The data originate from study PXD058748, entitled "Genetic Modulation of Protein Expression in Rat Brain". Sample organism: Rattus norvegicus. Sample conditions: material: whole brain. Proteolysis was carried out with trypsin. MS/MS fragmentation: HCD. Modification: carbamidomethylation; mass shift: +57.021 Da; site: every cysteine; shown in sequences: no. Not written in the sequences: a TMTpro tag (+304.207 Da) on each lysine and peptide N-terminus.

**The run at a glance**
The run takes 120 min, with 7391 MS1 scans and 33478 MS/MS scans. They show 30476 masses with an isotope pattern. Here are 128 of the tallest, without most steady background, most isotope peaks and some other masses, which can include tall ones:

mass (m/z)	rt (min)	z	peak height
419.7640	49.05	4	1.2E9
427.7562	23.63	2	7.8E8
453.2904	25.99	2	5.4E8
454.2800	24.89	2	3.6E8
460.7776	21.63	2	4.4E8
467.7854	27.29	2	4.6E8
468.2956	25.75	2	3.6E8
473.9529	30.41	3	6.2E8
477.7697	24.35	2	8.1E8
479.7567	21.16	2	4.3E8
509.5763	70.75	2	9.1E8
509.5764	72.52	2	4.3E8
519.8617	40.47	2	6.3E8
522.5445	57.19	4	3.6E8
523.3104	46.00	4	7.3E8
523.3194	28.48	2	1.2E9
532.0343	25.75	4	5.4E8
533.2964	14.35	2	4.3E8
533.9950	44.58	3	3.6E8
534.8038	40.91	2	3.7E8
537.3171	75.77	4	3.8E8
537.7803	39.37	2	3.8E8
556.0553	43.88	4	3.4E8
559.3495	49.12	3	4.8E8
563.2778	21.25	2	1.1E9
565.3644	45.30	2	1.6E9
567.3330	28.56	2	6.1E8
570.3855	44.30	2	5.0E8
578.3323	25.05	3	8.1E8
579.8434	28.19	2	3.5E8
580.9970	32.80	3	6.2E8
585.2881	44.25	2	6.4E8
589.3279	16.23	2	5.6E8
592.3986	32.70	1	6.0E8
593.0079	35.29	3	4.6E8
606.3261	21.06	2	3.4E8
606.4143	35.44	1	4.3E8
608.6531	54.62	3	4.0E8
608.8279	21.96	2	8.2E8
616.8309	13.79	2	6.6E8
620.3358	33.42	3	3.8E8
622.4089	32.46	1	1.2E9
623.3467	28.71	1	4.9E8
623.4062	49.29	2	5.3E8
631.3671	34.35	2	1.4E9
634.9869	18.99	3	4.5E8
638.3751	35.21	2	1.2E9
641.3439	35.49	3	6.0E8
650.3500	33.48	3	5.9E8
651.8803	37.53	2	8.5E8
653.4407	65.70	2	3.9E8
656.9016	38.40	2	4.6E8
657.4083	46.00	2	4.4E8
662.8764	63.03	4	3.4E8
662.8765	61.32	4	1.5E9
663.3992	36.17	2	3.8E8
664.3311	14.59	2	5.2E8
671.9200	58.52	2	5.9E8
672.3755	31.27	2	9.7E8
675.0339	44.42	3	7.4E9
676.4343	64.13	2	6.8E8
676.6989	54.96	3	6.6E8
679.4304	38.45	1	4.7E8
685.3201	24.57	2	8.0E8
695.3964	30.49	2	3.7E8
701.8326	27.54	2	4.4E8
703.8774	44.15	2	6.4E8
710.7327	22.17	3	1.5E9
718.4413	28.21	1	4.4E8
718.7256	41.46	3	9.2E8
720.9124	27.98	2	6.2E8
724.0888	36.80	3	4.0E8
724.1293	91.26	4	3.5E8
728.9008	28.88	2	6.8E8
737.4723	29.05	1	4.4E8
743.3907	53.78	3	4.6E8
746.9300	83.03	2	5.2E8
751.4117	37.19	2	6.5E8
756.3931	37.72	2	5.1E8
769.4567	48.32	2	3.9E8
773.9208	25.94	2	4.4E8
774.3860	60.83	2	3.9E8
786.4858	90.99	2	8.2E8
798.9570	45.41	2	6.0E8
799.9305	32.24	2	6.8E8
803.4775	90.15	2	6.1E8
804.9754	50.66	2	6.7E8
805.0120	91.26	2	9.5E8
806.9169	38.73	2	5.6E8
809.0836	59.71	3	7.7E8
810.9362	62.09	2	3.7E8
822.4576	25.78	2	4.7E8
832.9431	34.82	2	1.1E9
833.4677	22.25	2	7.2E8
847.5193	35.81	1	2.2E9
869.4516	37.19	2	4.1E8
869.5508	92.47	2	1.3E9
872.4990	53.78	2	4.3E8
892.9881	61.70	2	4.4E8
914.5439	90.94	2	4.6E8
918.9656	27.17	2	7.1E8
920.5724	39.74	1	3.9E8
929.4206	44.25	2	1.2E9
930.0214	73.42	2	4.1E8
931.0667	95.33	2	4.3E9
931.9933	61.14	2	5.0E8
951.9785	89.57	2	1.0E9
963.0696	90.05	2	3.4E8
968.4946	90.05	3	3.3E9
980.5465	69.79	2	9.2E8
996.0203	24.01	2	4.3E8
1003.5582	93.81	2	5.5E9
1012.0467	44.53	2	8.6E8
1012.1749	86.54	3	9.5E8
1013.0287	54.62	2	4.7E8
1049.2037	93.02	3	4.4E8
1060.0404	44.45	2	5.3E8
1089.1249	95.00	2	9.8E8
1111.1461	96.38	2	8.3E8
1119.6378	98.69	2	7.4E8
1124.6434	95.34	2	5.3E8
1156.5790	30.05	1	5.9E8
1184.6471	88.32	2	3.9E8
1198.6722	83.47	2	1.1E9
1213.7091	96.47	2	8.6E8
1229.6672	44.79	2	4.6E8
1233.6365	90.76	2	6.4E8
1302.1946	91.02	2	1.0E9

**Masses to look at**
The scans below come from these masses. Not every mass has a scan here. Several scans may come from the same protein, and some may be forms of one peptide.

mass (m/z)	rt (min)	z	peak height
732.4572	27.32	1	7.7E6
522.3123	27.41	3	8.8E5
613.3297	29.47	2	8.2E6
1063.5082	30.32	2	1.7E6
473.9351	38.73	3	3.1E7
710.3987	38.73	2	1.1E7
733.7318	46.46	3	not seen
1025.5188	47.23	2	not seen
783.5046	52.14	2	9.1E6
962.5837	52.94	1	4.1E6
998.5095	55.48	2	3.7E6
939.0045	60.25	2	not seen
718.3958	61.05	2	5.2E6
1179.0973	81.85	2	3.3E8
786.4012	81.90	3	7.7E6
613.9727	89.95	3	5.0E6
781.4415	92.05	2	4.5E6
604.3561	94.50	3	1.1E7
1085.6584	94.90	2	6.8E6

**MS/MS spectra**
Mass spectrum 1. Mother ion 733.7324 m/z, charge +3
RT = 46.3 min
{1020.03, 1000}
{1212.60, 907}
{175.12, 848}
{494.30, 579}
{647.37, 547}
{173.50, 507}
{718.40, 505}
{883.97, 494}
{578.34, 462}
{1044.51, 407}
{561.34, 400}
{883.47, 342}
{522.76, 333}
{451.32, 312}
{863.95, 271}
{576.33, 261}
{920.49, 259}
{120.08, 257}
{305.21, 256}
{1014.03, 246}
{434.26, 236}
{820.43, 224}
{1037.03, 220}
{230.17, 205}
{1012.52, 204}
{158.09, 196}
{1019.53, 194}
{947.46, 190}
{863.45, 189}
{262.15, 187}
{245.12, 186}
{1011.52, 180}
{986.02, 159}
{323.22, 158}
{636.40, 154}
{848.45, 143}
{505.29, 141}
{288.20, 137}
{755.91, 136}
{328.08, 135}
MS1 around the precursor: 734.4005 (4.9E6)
Fragment matches: 1212.60 y11 | 175.12 y1 | 494.30 b7++ | 647.37 b4 | 718.40 b5 | 883.97 y17++ isotope | 578.34 b9++ | 1044.51 y9 | 561.34 y5 | 883.47 y17++ | 522.76 y9++ | 863.95 b14++ isotope | 576.33 b3 | 305.21 intact tag | 434.26 b1 | 158.09 y1-NH3 | 947.46 y8 | 863.45 b14++ | 262.15 y2 | 245.12 y2-NH3 | 505.29 b2
Potential peptides:
1. EAAAALRPAPPCESLVSR, probability 99%

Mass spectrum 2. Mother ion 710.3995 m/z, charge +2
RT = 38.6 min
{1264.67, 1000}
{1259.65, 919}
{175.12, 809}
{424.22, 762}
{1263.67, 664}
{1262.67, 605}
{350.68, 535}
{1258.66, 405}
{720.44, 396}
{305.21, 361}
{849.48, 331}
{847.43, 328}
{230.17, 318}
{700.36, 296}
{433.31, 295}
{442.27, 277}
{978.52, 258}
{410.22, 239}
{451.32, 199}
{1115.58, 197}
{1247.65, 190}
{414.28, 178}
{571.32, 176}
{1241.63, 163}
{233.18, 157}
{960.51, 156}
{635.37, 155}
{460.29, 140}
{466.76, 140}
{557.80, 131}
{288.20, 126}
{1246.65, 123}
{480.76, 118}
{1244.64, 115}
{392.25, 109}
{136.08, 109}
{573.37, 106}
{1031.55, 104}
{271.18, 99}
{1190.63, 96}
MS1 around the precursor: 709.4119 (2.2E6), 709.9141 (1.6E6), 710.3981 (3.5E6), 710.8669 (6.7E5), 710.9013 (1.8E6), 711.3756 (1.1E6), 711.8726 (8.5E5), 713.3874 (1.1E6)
Fragment matches: 175.12 y1 | 424.22 b4++ | 720.44 y6 | 305.21 intact tag | 849.48 y7 | 847.43 b4 | 700.36 b3 | 442.27 b1 | 978.52 y8 | 414.28 a1 | 571.32 b2 | 960.51 b5 | 460.29 y4 | 557.80 b7-H2O++ | 288.20 y2 | 480.76 b5++ | 573.37 y5 | 1031.55 b6 | 271.18 y2-NH3
Potential peptides:
1. HEEFIATIR, probability 99%

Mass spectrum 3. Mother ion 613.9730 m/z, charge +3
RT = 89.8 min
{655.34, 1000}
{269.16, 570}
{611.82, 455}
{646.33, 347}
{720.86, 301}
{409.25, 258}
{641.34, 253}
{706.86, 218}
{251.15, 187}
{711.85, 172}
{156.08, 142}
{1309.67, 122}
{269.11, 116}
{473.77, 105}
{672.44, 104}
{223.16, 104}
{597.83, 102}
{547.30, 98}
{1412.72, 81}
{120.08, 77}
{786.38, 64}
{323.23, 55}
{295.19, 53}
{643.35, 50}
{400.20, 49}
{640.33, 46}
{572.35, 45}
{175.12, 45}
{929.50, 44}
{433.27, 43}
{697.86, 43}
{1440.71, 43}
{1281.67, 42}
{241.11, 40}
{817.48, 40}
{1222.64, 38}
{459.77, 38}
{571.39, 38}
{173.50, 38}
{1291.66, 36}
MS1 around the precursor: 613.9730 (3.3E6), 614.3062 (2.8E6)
Fragment matches: 655.34 b8++ | 269.16 y2 | 611.82 b7++ | 646.33 b8-H2O++ | 720.86 b9++ | 409.25 b4++ | 251.15 y2-H2O | 711.85 b9-H2O++ | 1309.67 b8 | 269.11 internal MH | 473.77 b5++ | 547.30 b6++ | 1412.72 a9 | 120.08 Imm-F | 786.38 b10++ | 295.19 b2++ | 400.20 y3 | 572.35 b2-NH3 | 929.50 b5-NH3 | 433.27 b1 | 1440.71 b9 | 1281.67 a8 | 241.11 internal MH-CO | 817.48 b4 | 1222.64 b7 | 1291.66 b8-H2O
Potential peptides:
1. QRIDEFESMMHL, probability 99%

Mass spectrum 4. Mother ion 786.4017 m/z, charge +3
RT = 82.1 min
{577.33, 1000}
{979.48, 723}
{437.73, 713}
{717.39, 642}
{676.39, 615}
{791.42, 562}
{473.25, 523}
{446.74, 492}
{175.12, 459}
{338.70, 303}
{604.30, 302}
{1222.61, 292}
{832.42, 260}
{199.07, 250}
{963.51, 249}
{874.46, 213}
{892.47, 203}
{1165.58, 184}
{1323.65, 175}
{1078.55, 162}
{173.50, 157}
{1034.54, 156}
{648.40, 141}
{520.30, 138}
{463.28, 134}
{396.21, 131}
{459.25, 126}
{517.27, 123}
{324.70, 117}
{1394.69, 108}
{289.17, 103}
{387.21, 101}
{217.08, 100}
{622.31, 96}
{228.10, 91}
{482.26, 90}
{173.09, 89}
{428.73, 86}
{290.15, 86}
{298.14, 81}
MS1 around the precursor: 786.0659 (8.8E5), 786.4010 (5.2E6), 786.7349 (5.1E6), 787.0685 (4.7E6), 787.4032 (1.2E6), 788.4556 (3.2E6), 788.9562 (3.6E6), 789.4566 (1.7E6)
Fragment matches: 577.33 b4 | 979.48 y8 | 717.39 y6 | 676.39 b5 | 791.42 b6 | 175.12 y1 | 604.30 y5 | 1222.61 y11 | 832.42 y7 | 199.07 internal DT-H2O | 963.51 b8 | 874.46 b7-H2O | 892.47 b7 | 1165.58 y10 | 1323.65 y12 | 1078.55 y9 | 1034.54 b9 | 648.40 a5 | 520.30 b3 | 463.28 b2 | 517.27 y4 | 1394.69 y13 | 217.08 internal DT | 173.09 internal TA | 290.15 y2
Potential peptides:
1. GTGGVDTAATGSVFDISNLDR, probability 99%

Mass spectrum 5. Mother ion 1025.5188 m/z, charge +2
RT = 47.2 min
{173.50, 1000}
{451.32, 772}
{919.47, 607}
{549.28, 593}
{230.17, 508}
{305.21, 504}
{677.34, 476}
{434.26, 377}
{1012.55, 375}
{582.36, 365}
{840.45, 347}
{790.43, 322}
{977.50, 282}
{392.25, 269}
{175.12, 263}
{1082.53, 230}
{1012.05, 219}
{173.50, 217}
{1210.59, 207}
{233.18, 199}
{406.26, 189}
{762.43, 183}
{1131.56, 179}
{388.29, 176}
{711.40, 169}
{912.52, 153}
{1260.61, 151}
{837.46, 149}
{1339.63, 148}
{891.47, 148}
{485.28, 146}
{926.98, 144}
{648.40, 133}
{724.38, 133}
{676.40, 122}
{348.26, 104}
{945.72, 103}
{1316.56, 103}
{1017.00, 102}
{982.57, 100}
Fragment matches: 451.32 y1 | 919.47 b5 | 549.28 b2 | 305.21 intact tag | 677.34 b3 | 434.26 b1 | 582.36 y2 | 840.45 y4 | 790.43 b4 | 1082.53 b6 | 1210.59 b7 | 406.26 a1 | 762.43 a4 | 1131.56 y6 | 711.40 y3 | 1260.61 y7 | 1339.63 b8 | 891.47 a5 | 1017.00 precursor-NH3++
Potential peptides:
1. EDQLEYQEEMK, probability 99%

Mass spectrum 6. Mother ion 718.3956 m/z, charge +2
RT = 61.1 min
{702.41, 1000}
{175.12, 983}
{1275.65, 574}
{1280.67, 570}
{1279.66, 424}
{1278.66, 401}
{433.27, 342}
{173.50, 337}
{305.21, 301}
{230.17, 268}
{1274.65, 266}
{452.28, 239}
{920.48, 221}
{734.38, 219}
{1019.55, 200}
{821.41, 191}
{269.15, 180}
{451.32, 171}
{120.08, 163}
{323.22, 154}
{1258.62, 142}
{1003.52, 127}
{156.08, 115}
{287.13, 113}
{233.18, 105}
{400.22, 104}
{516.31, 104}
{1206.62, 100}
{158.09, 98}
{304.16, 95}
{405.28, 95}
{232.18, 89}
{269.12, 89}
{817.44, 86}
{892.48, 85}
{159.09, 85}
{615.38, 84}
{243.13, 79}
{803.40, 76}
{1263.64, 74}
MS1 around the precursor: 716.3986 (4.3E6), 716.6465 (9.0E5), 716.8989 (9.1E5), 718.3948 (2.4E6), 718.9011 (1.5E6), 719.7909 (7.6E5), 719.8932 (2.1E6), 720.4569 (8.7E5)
Fragment matches: 702.41 y6 | 175.12 y1 | 433.27 b1 | 305.21 intact tag | 920.48 b5 | 734.38 b3 | 1019.55 b6 | 821.41 b4 | 1003.52 y8 | 287.13 y2-NH3 | 400.22 y3-NH3 | 516.31 y4 | 158.09 y1-NH3 | 304.16 y2 | 405.28 a1 | 817.44 y7 | 892.48 a5 | 159.09 Imm-W | 615.38 y5 | 243.13 internal LE | 803.40 b4-H2O
Potential peptides:
1. QWDSVVLER, probability 99%

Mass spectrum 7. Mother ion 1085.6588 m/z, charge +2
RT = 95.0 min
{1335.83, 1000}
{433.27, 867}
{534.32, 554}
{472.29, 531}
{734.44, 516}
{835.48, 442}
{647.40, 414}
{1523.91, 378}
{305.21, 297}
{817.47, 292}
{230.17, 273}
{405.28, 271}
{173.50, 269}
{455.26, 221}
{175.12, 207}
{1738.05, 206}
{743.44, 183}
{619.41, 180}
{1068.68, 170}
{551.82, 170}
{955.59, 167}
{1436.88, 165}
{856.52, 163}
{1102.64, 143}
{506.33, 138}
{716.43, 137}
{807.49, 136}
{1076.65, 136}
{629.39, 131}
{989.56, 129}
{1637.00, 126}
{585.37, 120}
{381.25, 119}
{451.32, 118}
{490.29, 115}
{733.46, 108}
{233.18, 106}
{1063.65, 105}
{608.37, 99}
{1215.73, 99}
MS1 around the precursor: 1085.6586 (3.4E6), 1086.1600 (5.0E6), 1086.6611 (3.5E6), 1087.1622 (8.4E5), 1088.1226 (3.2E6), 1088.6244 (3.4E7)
Fragment matches: 1335.83 y13 | 433.27 b1 | 534.32 b2 | 472.29 y4 | 734.44 b4 | 835.48 b5 | 647.40 b3 | 1523.91 y15 | 305.21 intact tag | 817.47 b5-H2O | 405.28 a1 | 455.26 y4-NH3 | 175.12 y1 | 1738.05 y17 | 743.44 y7 | 619.41 a3 | 1068.68 y10 | 955.59 y9 | 1436.88 y14 | 856.52 y8 | 1102.64 b8 | 506.33 a2 | 716.43 b4-H2O | 807.49 a5 | 1076.65 precursor-H2O++ | 629.39 b3-H2O | 989.56 b7 | 1637.00 y16 | 585.37 y5 | 381.25 internal PGII | 1215.73 b9
Potential peptides:
1. QTLSTPGIIVLGTIPISR, probability 99%

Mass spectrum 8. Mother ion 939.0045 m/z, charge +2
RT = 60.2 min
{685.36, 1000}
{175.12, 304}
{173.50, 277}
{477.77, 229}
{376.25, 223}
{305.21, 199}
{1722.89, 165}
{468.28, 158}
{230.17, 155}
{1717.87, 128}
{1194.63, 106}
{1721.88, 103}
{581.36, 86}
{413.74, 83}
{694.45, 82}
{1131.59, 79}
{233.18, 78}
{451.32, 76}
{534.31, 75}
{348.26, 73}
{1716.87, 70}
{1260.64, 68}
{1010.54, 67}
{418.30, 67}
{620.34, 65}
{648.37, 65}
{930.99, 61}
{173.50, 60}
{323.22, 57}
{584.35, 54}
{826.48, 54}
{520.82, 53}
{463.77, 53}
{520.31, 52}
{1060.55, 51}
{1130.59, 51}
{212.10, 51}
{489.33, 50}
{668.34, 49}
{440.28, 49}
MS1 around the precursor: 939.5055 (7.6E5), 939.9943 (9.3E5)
Fragment matches: 175.12 y1 | 376.25 b1 | 305.21 intact tag | 348.26 a1 | 1130.59 y12 | 489.33 b2
Potential peptides:
1. ALEEAANSGGLNLSAR, probability 90%

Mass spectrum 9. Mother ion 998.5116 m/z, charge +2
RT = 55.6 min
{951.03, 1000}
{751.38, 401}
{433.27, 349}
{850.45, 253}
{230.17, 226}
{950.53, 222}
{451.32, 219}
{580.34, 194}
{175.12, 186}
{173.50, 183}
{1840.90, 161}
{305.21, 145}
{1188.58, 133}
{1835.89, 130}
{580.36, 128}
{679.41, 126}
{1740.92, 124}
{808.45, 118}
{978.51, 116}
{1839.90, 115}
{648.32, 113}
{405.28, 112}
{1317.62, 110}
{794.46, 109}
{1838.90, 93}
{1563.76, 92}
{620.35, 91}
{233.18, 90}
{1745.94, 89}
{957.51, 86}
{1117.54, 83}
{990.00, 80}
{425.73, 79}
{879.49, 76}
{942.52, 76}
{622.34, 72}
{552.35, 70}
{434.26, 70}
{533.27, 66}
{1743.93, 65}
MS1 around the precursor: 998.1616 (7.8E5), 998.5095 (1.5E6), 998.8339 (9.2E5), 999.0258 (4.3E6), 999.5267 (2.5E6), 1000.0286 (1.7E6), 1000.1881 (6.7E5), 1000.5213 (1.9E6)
Fragment matches: 433.27 b1 | 580.34 b2 | 175.12 y1 | 305.21 intact tag | 1188.58 y11 | 679.41 b3 | 808.45 b4 | 405.28 a1 | 1317.62 y12 | 1563.76 y14 | 957.51 y9 | 1117.54 y10 | 990.00 precursor-NH3++ | 879.49 b5 | 552.35 a2
Potential peptides:
1. QFVEACGQALAVNER, probability 99%

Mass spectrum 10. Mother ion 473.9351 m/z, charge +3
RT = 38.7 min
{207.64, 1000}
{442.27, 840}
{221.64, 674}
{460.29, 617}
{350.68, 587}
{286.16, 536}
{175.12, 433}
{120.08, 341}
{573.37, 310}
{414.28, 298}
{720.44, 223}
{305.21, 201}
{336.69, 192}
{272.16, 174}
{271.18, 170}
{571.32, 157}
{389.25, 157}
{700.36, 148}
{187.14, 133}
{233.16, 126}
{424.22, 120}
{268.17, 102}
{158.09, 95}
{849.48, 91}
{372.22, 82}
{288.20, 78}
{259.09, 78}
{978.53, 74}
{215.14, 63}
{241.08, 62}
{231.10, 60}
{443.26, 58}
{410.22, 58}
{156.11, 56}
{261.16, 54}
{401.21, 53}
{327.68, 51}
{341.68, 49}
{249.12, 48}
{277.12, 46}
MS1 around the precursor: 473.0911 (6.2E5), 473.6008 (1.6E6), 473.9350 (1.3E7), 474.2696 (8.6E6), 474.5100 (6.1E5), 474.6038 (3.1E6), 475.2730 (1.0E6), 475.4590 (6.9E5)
The same neutral mass as scan 2, in a different charge state and at about the same time. The peaks in common include scan 2's b4++, y1, y2, y4, y5, y6, y7 and y8.
Fragment matches: 442.27 b1 | 221.64 b1++ | 460.29 y4 | 350.68 b3++ | 286.16 b2++ | 175.12 y1 | 120.08 Imm-F | 573.37 y5 | 414.28 a1 | 720.44 y6 | 305.21 intact tag | 271.18 y2-NH3 | 571.32 b2 | 389.25 y3 | 700.36 b3 | 187.14 internal TI-CO | 233.16 internal FI-CO | 424.22 b4++ | 158.09 y1-NH3 | 849.48 y7 | 372.22 y3-NH3 | 288.20 y2 | 259.09 internal EE | 978.53 y8 | 215.14 internal TI | 241.08 internal EE-H2O | 231.10 internal EE-CO | 443.26 y4-NH3 | 261.16 internal FI | 341.68 b3-H2O++ | 249.12 internal EF-CO | 277.12 internal EF
Potential peptides:
1. HEEFIATIR, probability 99%

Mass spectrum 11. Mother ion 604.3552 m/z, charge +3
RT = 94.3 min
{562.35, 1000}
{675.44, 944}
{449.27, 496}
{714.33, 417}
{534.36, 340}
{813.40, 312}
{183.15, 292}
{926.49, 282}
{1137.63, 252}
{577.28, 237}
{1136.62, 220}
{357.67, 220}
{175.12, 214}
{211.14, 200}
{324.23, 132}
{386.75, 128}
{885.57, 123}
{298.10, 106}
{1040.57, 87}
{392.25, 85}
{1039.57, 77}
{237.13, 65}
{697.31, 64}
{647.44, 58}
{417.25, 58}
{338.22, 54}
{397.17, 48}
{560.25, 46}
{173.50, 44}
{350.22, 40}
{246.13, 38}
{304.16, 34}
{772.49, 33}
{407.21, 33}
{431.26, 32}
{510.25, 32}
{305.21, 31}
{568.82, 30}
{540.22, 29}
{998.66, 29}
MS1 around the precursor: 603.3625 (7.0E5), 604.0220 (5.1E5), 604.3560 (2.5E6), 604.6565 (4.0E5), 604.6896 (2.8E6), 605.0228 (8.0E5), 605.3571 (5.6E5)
Fragment matches: 562.35 b3 | 675.44 b4 | 449.27 b2 | 714.33 y5 | 534.36 a3 | 813.40 y6 | 183.15 internal LP-CO | 926.49 y7 | 1137.63 y9 isotope | 577.28 y4 | 1136.62 y9 | 357.67 y5++ | 175.12 y1 | 211.14 internal LP | 324.23 internal ILP | 885.57 b6 | 298.10 internal HC | 1040.57 y8 isotope | 392.25 b1 | 1039.57 y8 | 237.13 internal VH | 697.31 y5-NH3 | 647.44 a4 | 417.25 y3 | 397.17 internal VHC | 560.25 y4-NH3 | 350.22 internal LVH | 304.16 y2 | 772.49 b5 | 407.21 y6++ | 431.26 b2-H2O | 510.25 internal LVHC | 305.21 intact tag | 568.82 y9++ | 540.22 internal HCLE | 998.66 b7
Potential peptides:
1. SGILPILVHCLER, probability 99%

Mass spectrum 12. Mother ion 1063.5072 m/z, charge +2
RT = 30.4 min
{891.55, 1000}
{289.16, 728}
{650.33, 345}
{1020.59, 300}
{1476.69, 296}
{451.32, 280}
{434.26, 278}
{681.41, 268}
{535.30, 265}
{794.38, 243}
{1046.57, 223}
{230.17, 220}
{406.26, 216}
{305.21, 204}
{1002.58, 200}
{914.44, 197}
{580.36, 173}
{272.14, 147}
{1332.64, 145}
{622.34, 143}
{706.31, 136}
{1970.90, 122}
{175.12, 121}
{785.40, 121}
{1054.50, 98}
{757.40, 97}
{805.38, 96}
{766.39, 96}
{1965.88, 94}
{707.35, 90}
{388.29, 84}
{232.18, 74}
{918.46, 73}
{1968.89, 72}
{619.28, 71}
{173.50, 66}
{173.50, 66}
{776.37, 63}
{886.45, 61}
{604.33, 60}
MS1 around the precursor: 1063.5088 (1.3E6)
Fragment matches: 289.16 y2 | 650.33 b3 | 1476.69 y15 | 535.30 b2 | 794.38 b5 | 406.26 b1 | 305.21 intact tag | 272.14 y2-NH3 | 1332.64 y13 | 622.34 a3 | 706.31 y7 | 175.12 y1 | 1054.50 precursor-H2O++ | 805.38 y8 | 766.39 a5 | 707.35 b4 | 918.46 y9 | 619.28 y6 | 776.37 b5-H2O
Potential peptides:
1. TEDGSPSTELVSGASDNR, probability 99%

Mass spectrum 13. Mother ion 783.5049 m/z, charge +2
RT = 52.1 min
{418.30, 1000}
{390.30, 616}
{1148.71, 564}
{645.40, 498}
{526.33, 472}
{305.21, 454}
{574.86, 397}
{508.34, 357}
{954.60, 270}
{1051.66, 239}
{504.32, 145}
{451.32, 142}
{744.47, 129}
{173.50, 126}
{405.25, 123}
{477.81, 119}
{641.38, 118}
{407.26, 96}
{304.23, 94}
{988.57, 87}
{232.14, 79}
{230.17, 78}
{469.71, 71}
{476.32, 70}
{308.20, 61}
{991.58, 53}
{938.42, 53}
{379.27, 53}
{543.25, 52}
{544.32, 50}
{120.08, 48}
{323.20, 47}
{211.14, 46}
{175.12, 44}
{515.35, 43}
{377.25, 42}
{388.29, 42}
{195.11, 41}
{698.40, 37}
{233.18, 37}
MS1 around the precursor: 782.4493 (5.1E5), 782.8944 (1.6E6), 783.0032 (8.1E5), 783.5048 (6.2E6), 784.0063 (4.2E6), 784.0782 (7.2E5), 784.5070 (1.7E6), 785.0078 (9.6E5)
Fragment matches: 418.30 b1 | 390.30 a1 | 1148.71 y8 | 645.40 y3 | 526.33 y7++ | 305.21 intact tag | 574.86 y8++ | 508.34 y2 | 954.60 y6 | 1051.66 y7 | 504.32 internal PPPLV | 451.32 y1 | 744.47 y4 | 405.25 internal PPPL | 477.81 y6++ | 641.38 internal PPPLVH | 407.26 internal PPLV | 308.20 internal PPL | 544.32 internal PPLVH | 211.14 internal PL | 515.35 b2 | 195.11 internal PP
Potential peptides:
1. IPPPLVHGK, probability 99%

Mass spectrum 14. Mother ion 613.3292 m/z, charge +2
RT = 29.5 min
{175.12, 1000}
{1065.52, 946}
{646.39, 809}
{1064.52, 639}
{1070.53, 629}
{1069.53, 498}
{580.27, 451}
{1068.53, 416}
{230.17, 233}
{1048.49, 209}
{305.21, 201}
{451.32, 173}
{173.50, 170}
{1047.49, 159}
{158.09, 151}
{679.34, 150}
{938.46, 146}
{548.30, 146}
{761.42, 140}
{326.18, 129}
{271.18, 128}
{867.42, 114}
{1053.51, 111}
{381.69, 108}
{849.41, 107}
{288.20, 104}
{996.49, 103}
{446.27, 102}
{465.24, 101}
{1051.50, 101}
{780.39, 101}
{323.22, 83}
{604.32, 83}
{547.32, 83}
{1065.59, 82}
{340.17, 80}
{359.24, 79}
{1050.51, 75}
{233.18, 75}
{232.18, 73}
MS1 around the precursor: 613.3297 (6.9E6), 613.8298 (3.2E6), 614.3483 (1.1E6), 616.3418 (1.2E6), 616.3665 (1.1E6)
Fragment matches: 175.12 y1 | 646.39 y6 | 580.27 b2 | 305.21 intact tag | 158.09 y1-NH3 | 679.34 b3 | 938.46 b6 | 761.42 y7 | 271.18 y2-NH3 | 867.42 b5 | 849.41 b5-H2O | 288.20 y2 | 446.27 y4 | 465.24 b1 | 780.39 b4 | 604.32 precursor-H2O++ | 547.32 y5 | 359.24 y3
Potential peptides:
1. CDVTSALR, probability 99%

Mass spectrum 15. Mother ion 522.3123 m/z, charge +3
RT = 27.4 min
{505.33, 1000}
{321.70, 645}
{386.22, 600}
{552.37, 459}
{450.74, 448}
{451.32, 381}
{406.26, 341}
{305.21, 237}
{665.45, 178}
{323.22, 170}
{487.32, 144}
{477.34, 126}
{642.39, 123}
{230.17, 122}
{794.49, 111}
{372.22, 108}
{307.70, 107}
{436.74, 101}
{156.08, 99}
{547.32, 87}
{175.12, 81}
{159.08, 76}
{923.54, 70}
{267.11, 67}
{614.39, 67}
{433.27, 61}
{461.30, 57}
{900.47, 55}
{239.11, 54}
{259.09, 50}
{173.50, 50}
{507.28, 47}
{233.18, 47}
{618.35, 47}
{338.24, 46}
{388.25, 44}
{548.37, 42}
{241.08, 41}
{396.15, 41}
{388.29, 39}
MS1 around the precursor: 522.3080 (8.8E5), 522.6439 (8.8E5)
Fragment matches: 505.33 b2 | 321.70 b3++ | 386.22 b4++ | 552.37 y2 | 450.74 b5++ | 451.32 y1 | 406.26 b1 | 305.21 intact tag | 665.45 y3 | 487.32 b2-H2O | 477.34 a2 | 642.39 b3 | 794.49 y4 | 923.54 y5 | 267.11 internal HE | 614.39 a3 | 900.47 b5 | 239.11 internal HE-CO | 259.09 internal EE | 507.28 b6++ | 241.08 internal EE-H2O | 396.15 internal HEE
Potential peptides:
1. TVHEELTK, probability 99%

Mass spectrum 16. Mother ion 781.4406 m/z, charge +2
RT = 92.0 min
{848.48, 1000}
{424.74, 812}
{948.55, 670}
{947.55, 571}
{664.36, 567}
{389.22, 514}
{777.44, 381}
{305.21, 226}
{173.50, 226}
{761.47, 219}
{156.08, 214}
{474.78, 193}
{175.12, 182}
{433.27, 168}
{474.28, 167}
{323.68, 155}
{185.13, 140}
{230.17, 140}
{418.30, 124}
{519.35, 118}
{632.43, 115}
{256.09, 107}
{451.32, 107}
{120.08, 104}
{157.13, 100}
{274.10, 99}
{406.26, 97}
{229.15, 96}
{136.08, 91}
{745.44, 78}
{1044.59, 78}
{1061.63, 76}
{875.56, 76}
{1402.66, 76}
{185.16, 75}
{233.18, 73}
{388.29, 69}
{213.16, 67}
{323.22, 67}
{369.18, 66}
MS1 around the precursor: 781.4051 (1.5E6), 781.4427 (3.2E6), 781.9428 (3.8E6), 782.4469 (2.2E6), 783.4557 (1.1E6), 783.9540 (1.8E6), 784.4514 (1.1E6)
Fragment matches: 848.48 b6 | 948.55 b7 isotope | 947.55 b7 | 664.36 b4 | 777.44 b5 | 305.21 intact tag | 433.27 b1 | 256.09 internal ASD-H2O | 274.10 internal ASD | 229.15 y2
Potential peptides:
1. QSSGLAVIASDLP, probability 99%

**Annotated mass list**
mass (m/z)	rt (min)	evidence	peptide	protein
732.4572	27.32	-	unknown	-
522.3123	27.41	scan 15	TVHEELTK	Dock9
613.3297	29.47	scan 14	CDVTSALR	Nefh
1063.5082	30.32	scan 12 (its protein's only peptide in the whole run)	TEDGSPSTELVSGASDNR	Elp2 (rests on one peptide)
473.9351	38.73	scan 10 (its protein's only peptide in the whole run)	HEEFIATIR	Zc2hc1a (rests on one peptide)
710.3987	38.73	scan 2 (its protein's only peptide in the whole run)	HEEFIATIR	Zc2hc1a (rests on one peptide)
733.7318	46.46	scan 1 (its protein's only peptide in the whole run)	EAAAALRPAPPCESLVSR	Zzef1 (rests on one peptide)
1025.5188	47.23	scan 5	EDQLEYQEEMK	Dock9
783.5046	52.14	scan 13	IPPPLVHGK	Ckmt1
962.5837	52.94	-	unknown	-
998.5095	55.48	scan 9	QFVEACGQALAVNER	Dock9
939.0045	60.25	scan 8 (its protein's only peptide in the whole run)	ALEEAANSGGLNLSAR	Lrch1 (rests on one peptide)
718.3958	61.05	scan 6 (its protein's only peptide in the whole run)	QWDSVVLER	Pelo (rests on one peptide)
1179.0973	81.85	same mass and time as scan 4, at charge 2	GTGGVDTAATGSVFDISNLDR	Ckmt1
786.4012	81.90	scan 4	GTGGVDTAATGSVFDISNLDR	Ckmt1
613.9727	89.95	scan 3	QRIDEFESMMHL	Ermn
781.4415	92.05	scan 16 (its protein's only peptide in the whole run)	QSSGLAVIASDLP	Gria4 (rests on one peptide)
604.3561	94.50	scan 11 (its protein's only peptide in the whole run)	SGILPILVHCLER	Kpna4 (rests on one peptide)
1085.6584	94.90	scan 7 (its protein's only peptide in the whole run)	QTLSTPGIIVLGTIPISR	Ntpcr (rests on one peptide)

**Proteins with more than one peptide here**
- Scans 4 and 13: 2 peptides of Creatine kinase U-type, mitochondrial (Ckmt1, Q5BJT9). These scans cover residues 355-375 and 409-417 of its 418 residues.
- Scans 5, 9 and 15: 3 peptides of Dedicator of cytokinesis 9 (Dock9, F1LSM8). These scans cover residues 928-935, 2031-2045 and 2049-2059 of its 2116 residues.